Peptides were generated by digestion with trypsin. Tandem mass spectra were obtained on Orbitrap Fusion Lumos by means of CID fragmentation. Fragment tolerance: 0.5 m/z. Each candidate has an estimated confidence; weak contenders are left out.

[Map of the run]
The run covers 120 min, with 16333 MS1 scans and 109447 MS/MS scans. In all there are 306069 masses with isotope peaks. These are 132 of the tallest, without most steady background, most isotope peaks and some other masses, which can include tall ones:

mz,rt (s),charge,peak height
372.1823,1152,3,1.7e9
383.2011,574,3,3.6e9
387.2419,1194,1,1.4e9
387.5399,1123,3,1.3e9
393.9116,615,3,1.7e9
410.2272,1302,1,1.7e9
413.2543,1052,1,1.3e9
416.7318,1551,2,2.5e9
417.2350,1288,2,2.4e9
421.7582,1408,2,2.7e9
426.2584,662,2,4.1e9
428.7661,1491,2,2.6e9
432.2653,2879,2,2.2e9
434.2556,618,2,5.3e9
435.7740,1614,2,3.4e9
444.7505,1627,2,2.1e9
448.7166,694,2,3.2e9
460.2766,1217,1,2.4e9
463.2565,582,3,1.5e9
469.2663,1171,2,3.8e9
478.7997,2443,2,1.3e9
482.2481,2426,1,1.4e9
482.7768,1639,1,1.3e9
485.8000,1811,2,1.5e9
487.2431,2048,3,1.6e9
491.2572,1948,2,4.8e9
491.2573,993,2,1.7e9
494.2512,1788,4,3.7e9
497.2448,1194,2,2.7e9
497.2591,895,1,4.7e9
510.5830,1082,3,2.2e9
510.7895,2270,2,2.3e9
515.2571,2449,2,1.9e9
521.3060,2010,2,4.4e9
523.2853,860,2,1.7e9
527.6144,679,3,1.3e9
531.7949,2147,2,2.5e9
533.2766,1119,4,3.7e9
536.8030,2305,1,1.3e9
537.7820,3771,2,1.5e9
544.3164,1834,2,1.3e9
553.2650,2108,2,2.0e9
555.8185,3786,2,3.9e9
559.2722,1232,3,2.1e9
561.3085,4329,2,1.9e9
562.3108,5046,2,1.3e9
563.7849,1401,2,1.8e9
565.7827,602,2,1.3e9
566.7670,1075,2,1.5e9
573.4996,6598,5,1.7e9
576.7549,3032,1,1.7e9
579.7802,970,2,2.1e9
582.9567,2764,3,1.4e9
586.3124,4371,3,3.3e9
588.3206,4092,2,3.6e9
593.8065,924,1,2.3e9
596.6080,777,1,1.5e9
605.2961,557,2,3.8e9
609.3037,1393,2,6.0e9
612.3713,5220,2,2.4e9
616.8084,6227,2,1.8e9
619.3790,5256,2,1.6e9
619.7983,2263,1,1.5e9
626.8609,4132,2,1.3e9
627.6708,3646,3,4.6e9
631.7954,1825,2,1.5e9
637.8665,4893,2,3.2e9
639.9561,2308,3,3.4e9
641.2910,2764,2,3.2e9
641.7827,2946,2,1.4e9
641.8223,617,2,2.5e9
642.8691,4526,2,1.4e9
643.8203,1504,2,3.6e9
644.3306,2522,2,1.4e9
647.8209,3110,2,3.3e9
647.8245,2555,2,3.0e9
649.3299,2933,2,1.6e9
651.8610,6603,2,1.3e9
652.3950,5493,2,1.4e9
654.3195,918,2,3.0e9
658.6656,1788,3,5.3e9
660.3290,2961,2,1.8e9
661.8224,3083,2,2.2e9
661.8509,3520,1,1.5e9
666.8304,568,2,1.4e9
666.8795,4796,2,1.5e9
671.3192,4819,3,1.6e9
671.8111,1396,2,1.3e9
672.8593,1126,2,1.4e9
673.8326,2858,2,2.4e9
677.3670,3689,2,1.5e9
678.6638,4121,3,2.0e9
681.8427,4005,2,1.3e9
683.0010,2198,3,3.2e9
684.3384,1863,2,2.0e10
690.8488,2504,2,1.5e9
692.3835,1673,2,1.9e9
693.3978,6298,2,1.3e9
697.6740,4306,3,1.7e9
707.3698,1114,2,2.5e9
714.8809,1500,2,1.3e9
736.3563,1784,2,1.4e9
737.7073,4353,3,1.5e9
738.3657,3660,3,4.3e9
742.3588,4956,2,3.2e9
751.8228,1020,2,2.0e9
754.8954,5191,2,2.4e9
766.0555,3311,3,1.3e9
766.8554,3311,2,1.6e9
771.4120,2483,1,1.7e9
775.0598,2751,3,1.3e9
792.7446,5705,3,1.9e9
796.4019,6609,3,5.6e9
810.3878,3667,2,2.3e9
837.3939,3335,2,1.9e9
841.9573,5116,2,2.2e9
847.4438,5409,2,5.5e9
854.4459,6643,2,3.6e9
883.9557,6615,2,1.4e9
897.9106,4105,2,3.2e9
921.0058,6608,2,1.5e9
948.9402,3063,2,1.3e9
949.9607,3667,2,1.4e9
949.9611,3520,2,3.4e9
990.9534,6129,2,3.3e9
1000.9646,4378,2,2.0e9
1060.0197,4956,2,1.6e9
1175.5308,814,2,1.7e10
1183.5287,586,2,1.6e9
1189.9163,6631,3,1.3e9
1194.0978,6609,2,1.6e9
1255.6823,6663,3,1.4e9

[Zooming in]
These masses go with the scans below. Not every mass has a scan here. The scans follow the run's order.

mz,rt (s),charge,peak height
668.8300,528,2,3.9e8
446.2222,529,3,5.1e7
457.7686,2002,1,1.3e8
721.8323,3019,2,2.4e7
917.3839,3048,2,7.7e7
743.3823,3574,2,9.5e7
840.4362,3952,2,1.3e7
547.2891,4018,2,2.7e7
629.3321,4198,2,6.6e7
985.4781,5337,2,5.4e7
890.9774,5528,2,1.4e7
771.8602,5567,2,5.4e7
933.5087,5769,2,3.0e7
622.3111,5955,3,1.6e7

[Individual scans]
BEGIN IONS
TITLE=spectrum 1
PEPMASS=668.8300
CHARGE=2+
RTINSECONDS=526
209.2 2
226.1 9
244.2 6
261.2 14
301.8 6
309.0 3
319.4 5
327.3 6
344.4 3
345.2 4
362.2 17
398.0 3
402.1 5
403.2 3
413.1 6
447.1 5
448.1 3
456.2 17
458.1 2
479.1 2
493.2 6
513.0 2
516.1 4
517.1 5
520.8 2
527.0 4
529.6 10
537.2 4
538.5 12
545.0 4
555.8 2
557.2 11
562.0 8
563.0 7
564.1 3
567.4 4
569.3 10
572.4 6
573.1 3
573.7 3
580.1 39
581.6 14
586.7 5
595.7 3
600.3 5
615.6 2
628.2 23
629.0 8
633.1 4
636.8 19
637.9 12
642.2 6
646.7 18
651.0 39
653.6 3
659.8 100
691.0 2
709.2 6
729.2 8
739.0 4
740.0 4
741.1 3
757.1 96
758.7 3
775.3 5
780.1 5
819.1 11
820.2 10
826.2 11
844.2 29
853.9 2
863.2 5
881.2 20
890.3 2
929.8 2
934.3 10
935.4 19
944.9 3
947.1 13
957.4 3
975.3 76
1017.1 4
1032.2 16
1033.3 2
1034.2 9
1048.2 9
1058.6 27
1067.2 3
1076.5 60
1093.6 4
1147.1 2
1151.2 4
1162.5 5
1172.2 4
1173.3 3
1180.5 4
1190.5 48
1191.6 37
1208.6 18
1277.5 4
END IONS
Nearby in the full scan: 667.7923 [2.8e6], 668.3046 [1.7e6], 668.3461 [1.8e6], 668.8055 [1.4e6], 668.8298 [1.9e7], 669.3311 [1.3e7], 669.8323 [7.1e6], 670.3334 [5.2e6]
Sequence: RLGETAESMTNK
Confidence: 99%
Not ruled out: nothing close
Fragment ions: [(261.2, "y2"), (309.0, "b3-H2O"), (362.2, "y3"), (456.2, "b4"), (493.2, "y4"), (557.2, "b5"), (580.1, "y5"), (581.6, "y11-H2O^2"), (628.2, "b6"), (659.8, "parent-H2O^2"), (709.2, "y6"), (757.1, "b7"), (780.1, "y7"), (826.2, "b8-H2O"), (844.2, "b8"), (863.2, "y8-H2O"), (881.2, "y8"), (957.4, "b9-H2O"), (975.3, "b9"), (1067.2, "y10"), (1076.5, "b10"), (1180.5, "y11"), (1190.5, "b11"), (1191.6, "b11 M+1")]

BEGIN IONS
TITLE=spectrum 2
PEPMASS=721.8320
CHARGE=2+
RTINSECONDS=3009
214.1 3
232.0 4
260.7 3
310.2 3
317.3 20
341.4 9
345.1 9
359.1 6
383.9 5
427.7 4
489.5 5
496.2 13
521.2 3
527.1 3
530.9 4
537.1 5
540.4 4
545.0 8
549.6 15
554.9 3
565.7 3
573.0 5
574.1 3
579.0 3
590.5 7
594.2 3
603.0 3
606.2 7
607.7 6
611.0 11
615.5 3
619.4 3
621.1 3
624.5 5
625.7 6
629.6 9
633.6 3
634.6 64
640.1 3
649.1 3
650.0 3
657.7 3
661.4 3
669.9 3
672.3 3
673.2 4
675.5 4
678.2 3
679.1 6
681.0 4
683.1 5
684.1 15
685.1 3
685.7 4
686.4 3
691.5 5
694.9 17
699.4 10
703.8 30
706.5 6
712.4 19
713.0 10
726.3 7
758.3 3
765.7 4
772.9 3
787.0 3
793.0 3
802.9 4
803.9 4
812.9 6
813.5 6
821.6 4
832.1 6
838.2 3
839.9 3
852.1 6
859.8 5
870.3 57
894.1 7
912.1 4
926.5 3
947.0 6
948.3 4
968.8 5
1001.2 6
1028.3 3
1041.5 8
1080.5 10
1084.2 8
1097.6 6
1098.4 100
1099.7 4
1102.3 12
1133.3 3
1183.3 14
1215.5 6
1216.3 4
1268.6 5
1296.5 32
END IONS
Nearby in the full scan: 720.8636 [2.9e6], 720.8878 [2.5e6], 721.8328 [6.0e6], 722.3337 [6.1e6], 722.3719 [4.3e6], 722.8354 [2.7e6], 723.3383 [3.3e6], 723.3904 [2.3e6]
Sequence: SSGIC(+125.05)GSDDHVLK
Confidence: 99%
Not ruled out: nothing close
Fragment ions: [(214.1, "b3-H2O"), (232.0, "b3"), (345.1, "b4"), (359.1, "y3"), (496.2, "y4"), (545.0, "a5"), (549.6, "y9^2"), (573.0, "b5"), (594.2, "y5-NH3"), (611.0, "y5"), (634.6, "y11^2"), (726.3, "y6"), (832.1, "b8"), (870.3, "y8"), (1080.5, "y9-H2O"), (1084.2, "b10"), (1098.4, "y9"), (1183.3, "b11"), (1296.5, "b12")]

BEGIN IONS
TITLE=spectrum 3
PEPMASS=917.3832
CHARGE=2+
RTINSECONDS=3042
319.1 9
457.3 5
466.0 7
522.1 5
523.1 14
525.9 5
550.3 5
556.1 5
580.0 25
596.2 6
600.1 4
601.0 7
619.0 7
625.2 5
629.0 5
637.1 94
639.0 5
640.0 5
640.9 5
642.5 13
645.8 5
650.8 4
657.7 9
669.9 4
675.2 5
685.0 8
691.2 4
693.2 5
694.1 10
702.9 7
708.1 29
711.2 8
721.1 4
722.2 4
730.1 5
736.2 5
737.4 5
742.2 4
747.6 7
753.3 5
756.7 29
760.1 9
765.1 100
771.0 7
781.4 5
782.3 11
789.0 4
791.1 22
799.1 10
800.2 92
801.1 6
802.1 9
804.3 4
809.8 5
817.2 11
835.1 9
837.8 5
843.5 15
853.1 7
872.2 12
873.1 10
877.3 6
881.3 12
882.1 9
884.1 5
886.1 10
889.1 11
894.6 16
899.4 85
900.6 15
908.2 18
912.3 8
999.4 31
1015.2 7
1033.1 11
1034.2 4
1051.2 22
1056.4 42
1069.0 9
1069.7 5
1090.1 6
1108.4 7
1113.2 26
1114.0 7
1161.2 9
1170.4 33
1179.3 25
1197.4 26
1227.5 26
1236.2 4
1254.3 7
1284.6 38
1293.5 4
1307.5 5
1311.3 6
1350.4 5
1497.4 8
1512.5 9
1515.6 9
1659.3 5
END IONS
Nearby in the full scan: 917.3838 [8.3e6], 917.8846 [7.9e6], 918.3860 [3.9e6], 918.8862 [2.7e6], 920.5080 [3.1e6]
Sequence: FSSC(+125.05)GGGGGSFGAGGGFGSR
Confidence: 99%
Not ruled out: nothing close
Fragment ions: [(319.1, "y3"), (466.0, "y4"), (522.1, "a4"), (523.1, "y5"), (550.3, "b4"), (580.0, "y6"), (637.1, "y7"), (691.2, "y8-NH3"), (693.2, "a7"), (708.1, "y8"), (721.1, "b7"), (756.7, "y17^2"), (760.1, "b8-H2O"), (765.1, "y9"), (800.2, "y18^2"), (817.2, "b9-H2O"), (835.1, "b9"), (908.2, "parent-H2O^2"), (912.3, "y10"), (999.4, "y11"), (1051.2, "b11-H2O"), (1056.4, "y12"), (1108.4, "b12-H2O"), (1113.2, "y13"), (1114.0, "y13 M+1"), (1170.4, "y14"), (1179.3, "b13-H2O"), (1197.4, "b13"), (1227.5, "y15"), (1254.3, "b14"), (1284.6, "y16"), (1293.5, "b15-H2O"), (1311.3, "b15"), (1350.4, "b16-H2O"), (1497.4, "b17-H2O"), (1512.5, "y17"), (1515.6, "b17")]

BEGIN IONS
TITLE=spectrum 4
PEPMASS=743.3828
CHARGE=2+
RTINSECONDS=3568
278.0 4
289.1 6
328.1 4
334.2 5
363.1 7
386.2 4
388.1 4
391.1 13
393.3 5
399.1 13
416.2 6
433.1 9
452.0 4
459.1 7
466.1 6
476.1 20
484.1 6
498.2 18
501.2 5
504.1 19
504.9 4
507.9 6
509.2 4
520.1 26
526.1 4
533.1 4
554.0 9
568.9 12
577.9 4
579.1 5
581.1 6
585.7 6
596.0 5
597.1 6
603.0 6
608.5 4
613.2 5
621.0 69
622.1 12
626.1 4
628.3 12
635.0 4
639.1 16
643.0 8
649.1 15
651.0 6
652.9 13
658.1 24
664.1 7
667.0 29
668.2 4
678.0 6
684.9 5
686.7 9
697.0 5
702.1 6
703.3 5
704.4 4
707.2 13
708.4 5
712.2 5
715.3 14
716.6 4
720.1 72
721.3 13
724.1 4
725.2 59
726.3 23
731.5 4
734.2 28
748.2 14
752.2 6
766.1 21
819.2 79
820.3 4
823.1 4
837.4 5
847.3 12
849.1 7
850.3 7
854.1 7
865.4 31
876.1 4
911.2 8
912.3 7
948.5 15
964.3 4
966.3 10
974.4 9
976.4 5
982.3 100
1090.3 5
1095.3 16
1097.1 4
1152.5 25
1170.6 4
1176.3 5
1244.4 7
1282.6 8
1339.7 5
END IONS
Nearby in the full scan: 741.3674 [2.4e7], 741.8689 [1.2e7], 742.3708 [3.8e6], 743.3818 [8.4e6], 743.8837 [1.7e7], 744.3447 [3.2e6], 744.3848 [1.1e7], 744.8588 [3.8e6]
Sequence: IGYGLYVVTSNDGK
Confidence: 99%
Not ruled out: nothing close
Fragment ions: [(334.2, "b3"), (363.1, "a4"), (391.1, "b4"), (433.1, "y4"), (476.1, "a5"), (504.1, "b5"), (504.9, "b5 M+1"), (520.1, "y5"), (603.0, "y6-H2O"), (621.0, "y6"), (622.1, "y6 M+1"), (639.1, "a6"), (649.1, "b6-H2O"), (658.1, "y12^2"), (667.0, "b6"), (686.7, "y13^2"), (702.1, "y7-H2O"), (720.1, "y7"), (721.3, "y7 M+1"), (734.2, "parent-H2O^2"), (748.2, "b7-H2O"), (766.1, "b7"), (819.2, "y8"), (820.3, "y8 M+1"), (847.3, "b8-H2O"), (865.4, "b8"), (948.5, "b9-H2O"), (964.3, "y9-H2O"), (966.3, "b9"), (982.3, "y9"), (1095.3, "y10"), (1152.5, "y11"), (1282.6, "b12"), (1339.7, "b13")]

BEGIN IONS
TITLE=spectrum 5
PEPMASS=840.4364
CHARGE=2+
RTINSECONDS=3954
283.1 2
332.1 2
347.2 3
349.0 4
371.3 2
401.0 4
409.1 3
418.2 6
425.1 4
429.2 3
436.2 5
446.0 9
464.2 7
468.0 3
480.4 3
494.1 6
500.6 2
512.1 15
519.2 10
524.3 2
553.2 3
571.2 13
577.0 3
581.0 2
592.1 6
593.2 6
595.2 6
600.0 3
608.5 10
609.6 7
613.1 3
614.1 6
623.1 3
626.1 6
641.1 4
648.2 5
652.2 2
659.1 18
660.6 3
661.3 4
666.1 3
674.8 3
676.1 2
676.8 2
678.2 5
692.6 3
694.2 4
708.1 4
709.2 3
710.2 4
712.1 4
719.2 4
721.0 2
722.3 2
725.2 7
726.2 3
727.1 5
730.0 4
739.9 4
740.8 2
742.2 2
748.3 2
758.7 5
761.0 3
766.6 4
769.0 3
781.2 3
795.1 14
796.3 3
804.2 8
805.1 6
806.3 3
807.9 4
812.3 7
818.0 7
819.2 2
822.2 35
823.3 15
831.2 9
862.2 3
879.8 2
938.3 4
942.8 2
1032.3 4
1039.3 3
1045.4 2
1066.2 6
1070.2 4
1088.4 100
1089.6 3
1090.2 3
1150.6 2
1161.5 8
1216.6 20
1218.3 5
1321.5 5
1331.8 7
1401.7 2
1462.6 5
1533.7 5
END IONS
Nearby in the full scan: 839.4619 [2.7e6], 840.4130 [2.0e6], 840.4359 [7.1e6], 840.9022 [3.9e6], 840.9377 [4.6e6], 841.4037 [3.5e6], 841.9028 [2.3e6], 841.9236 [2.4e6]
Sequence: YGGSVKPETIEGLMAK
Confidence: 99%
Not ruled out: nothing close
Fragment ions: [(332.1, "y3-NH3"), (347.2, "b4-H2O"), (436.2, "a5"), (446.0, "b5-H2O"), (464.2, "b5"), (519.2, "y5"), (592.1, "b6"), (648.2, "y6"), (661.3, "a7"), (831.2, "parent-H2O^2"), (1088.4, "y10"), (1089.6, "y10 M+1"), (1161.5, "b11"), (1216.6, "y11"), (1462.6, "b14"), (1533.7, "b15")]

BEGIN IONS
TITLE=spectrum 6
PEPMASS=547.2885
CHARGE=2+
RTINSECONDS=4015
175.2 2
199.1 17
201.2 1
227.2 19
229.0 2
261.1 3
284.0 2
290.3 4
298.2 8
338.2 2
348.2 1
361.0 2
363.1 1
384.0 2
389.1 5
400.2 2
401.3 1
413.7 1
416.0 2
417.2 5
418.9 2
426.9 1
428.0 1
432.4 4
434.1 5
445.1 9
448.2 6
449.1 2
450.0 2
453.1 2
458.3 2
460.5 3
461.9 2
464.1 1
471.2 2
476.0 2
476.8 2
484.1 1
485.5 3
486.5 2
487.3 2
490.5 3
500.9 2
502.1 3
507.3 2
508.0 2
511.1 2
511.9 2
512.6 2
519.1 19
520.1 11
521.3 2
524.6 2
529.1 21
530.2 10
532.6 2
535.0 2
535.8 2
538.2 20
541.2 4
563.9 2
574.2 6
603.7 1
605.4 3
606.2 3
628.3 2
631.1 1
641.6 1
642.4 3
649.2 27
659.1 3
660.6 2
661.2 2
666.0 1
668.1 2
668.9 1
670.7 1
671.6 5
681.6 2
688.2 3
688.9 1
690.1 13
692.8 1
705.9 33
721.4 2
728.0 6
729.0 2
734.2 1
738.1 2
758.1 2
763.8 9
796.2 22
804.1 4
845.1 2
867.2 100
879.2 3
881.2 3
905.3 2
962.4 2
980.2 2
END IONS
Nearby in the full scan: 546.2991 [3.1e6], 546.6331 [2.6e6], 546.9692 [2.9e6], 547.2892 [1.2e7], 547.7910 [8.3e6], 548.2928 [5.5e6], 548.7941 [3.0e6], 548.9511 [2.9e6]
Sequence: LIAFEMVDR
Confidence: 99%
Not ruled out: nothing close
Fragment ions: [(175.2, "y1"), (199.1, "a2"), (227.2, "b2"), (298.2, "b3"), (389.1, "y3"), (417.2, "a4"), (434.1, "y7^2"), (445.1, "b4"), (502.1, "y4-H2O"), (538.2, "parent-H2O^2"), (574.2, "b5"), (649.2, "y5"), (796.2, "y6"), (867.2, "y7")]

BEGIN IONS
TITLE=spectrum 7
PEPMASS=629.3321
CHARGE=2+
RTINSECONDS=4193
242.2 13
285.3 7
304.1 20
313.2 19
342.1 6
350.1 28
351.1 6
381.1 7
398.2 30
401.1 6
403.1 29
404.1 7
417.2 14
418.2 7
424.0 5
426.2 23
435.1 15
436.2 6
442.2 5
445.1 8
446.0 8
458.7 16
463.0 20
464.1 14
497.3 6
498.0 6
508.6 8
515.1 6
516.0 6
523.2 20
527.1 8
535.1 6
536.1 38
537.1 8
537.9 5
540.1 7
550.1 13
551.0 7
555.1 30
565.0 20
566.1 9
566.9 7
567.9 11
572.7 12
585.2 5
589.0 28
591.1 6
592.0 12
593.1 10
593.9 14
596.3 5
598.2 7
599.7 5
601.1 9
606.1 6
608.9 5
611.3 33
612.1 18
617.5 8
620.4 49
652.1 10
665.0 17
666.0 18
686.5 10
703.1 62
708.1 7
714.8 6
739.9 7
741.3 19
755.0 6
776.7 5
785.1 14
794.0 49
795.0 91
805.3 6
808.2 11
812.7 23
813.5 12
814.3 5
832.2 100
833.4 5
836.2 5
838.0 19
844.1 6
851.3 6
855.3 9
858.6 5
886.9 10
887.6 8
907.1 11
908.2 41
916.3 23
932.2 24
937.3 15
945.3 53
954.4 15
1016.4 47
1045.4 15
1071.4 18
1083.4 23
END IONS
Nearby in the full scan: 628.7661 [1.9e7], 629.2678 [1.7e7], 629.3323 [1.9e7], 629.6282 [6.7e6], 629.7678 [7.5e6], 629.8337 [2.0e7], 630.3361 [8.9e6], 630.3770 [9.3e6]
Sequence: AGIALENWVER
Confidence: 99%
Not ruled out: nothing close
Fragment ions: [(304.1, "y2"), (313.2, "b4"), (403.1, "y3"), (404.1, "y3 M+1"), (426.2, "b5"), (508.6, "y8^2"), (555.1, "b6"), (620.4, "parent-H2O^2"), (703.1, "y5"), (832.2, "y6"), (833.4, "y6 M+1"), (855.3, "b8"), (937.3, "b9-NH3"), (945.3, "y7"), (954.4, "b9"), (1016.4, "y8"), (1083.4, "b10")]

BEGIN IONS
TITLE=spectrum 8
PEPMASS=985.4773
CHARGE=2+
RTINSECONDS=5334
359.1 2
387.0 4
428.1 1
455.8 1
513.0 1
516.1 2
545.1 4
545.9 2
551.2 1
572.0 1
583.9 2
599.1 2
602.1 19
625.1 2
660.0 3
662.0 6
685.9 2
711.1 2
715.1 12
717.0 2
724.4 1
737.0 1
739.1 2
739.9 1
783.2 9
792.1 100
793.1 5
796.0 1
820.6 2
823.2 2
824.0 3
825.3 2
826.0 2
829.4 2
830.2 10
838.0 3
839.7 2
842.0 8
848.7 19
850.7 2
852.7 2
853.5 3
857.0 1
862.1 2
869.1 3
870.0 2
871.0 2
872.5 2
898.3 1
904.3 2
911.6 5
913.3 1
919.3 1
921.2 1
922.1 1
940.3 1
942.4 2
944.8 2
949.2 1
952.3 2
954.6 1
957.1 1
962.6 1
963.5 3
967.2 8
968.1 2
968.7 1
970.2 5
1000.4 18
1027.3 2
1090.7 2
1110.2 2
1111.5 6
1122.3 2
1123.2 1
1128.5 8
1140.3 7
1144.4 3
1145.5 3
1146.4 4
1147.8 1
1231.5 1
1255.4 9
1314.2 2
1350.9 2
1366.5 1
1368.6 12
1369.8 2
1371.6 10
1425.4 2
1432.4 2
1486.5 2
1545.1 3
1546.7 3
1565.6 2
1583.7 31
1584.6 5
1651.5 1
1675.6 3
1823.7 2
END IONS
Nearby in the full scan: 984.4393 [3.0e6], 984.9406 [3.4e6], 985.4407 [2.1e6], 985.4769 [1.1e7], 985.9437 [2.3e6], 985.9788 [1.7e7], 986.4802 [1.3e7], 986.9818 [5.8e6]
Sequence: SGEIPDGWQGLDIGPETAK
Confidence: 99%
Not ruled out: nothing close
Fragment ions: [(387.0, "b4"), (545.1, "y5"), (602.1, "y6"), (715.1, "y7"), (783.2, "y15-H2O^2"), (792.1, "y15^2"), (830.2, "y8"), (848.7, "y16^2"), (970.2, "b9"), (1000.4, "y10"), (1111.5, "y11-NH3"), (1122.3, "b11-H2O"), (1123.2, "b11-H2O M+1"), (1128.5, "y11"), (1140.3, "b11"), (1255.4, "b12"), (1368.6, "b13"), (1369.8, "b13 M+1"), (1371.6, "y13"), (1583.7, "y15"), (1584.6, "y15 M+1")]

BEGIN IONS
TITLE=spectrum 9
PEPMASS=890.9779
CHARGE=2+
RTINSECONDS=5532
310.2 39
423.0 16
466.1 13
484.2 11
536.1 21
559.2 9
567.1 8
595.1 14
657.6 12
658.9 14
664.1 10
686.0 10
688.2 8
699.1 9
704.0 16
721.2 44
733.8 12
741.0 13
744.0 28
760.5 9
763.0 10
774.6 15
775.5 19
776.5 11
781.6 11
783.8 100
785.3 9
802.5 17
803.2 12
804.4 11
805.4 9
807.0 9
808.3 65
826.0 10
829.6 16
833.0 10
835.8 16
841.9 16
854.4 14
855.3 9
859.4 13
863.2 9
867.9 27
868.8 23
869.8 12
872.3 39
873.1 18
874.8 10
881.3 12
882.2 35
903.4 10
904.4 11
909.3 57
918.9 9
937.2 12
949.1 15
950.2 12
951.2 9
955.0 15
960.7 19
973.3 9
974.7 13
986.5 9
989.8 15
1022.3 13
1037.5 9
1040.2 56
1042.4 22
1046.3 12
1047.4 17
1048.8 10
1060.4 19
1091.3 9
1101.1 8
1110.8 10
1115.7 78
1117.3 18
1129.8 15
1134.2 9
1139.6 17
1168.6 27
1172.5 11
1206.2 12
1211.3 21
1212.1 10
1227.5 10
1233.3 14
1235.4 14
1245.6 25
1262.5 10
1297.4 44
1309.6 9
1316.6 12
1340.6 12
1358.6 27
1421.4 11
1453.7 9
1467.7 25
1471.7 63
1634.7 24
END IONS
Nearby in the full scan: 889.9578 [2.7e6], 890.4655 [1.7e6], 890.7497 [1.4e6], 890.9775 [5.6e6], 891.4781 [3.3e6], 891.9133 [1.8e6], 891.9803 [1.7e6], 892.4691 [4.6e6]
Sequence: TIVGLEQMTSGQLIYK
Confidence: 99%
Not ruled out: nothing close
Fragment ions: [(310.2, "y2"), (423.0, "y3"), (466.1, "b5-H2O"), (484.2, "b5"), (536.1, "y4"), (595.1, "b6-H2O"), (664.1, "y5"), (721.2, "y6"), (783.8, "y14^2"), (808.3, "y7"), (872.3, "b8"), (882.2, "parent-H2O^2"), (909.3, "y8"), (973.3, "b9"), (1040.2, "y9"), (1042.4, "b10-H2O"), (1060.4, "b10"), (1117.3, "b11"), (1168.6, "y10"), (1227.5, "b12-H2O"), (1245.6, "b12"), (1297.4, "y11"), (1358.6, "b13"), (1453.7, "b14-H2O"), (1467.7, "y13"), (1471.7, "b14"), (1634.7, "b15")]

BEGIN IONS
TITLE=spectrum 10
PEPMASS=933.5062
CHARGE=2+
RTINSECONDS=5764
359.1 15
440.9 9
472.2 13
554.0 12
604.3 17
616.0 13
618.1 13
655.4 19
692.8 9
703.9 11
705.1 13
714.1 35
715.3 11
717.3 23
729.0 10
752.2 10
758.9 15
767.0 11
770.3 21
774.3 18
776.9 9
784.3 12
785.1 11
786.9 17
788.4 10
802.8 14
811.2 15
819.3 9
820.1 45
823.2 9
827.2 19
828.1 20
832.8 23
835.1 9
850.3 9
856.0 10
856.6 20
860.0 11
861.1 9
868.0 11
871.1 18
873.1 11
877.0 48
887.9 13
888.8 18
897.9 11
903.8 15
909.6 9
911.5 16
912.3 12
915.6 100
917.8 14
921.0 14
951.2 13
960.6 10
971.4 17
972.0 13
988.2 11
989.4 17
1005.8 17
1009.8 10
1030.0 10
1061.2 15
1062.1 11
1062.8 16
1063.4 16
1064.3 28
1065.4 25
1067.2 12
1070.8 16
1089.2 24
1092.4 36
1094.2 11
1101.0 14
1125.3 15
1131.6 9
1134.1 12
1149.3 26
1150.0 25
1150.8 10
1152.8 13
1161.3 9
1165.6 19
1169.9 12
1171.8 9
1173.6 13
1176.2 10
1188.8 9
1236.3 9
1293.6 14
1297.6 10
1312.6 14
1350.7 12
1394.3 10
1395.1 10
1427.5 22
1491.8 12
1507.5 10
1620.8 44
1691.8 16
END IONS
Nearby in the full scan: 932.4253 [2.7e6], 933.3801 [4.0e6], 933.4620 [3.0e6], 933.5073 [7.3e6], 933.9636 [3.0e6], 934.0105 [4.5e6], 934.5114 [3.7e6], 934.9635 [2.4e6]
Sequence: IIVLDYGSQYNQLIAR
Confidence: 99%
Not ruled out: nothing close
Fragment ions: [(359.1, "y3"), (472.2, "y4"), (714.1, "y6 or y12^2"), (717.3, "b6"), (774.3, "b7"), (820.1, "y14^2"), (877.0, "y15^2"), (971.4, "b9-H2O"), (989.4, "b9"), (1092.4, "y9"), (1149.3, "y10"), (1312.6, "y11"), (1427.5, "y12"), (1507.5, "b13"), (1620.8, "b14"), (1691.8, "b15")]

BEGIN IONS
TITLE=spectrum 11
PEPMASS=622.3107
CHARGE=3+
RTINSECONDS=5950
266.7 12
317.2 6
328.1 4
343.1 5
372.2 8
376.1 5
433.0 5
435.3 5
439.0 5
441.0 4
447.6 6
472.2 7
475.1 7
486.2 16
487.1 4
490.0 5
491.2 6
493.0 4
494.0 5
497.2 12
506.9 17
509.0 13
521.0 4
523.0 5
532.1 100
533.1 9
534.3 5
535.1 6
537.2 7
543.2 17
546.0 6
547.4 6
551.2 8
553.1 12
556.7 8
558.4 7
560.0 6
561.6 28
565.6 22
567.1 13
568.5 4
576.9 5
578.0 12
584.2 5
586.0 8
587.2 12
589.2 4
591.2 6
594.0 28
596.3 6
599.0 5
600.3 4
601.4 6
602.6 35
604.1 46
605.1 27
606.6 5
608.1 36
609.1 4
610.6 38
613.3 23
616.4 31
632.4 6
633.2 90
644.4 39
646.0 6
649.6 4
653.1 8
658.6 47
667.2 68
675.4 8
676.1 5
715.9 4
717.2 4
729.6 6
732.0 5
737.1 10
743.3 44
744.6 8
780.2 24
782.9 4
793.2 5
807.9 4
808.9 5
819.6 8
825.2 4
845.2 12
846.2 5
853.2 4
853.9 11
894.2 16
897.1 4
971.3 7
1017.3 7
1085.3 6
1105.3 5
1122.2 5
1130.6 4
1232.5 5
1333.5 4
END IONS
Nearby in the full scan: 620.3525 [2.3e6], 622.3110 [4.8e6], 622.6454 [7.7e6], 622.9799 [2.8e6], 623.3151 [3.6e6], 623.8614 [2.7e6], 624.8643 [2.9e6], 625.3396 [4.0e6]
Sequence: RNLLFVC(+125.05)NFTPMER
Confidence: 99%
Not ruled out: nothing close
Fragment ions: [(266.7, "y4^2"), (372.2, "b6^2"), (447.6, "y7^2"), (486.2, "b7^2"), (497.2, "b4"), (532.1, "y4"), (533.1, "y4 M+1"), (543.2, "b8^2"), (553.1, "y8-NH3^2 or y8-H2O^2"), (561.6, "y8^2"), (608.1, "b9-H2O^2 or b9-NH3^2"), (616.4, "parent-H2O^3"), (633.2, "y5"), (644.4, "b5"), (667.2, "b10^2"), (715.9, "b11^2"), (743.3, "b6"), (780.2, "y6"), (894.2, "y7"), (971.3, "b7"), (1232.5, "b9"), (1333.5, "b10")]

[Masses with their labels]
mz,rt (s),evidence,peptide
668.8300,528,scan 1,RLGETAESMTNK
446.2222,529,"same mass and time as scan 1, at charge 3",RLGETAESMTNK
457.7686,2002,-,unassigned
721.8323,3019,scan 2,SSGIC(+125.05)GSDDHVLK
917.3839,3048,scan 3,FSSC(+125.05)GGGGGSFGAGGGFGSR
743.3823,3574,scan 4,IGYGLYVVTSNDGK
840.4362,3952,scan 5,YGGSVKPETIEGLMAK
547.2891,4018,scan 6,LIAFEMVDR
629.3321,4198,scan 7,AGIALENWVER
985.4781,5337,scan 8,SGEIPDGWQGLDIGPETAK
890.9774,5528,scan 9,TIVGLEQMTSGQLIYK
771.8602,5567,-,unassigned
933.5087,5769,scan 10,IIVLDYGSQYNQLIAR
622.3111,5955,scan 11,RNLLFVC(+125.05)NFTPMER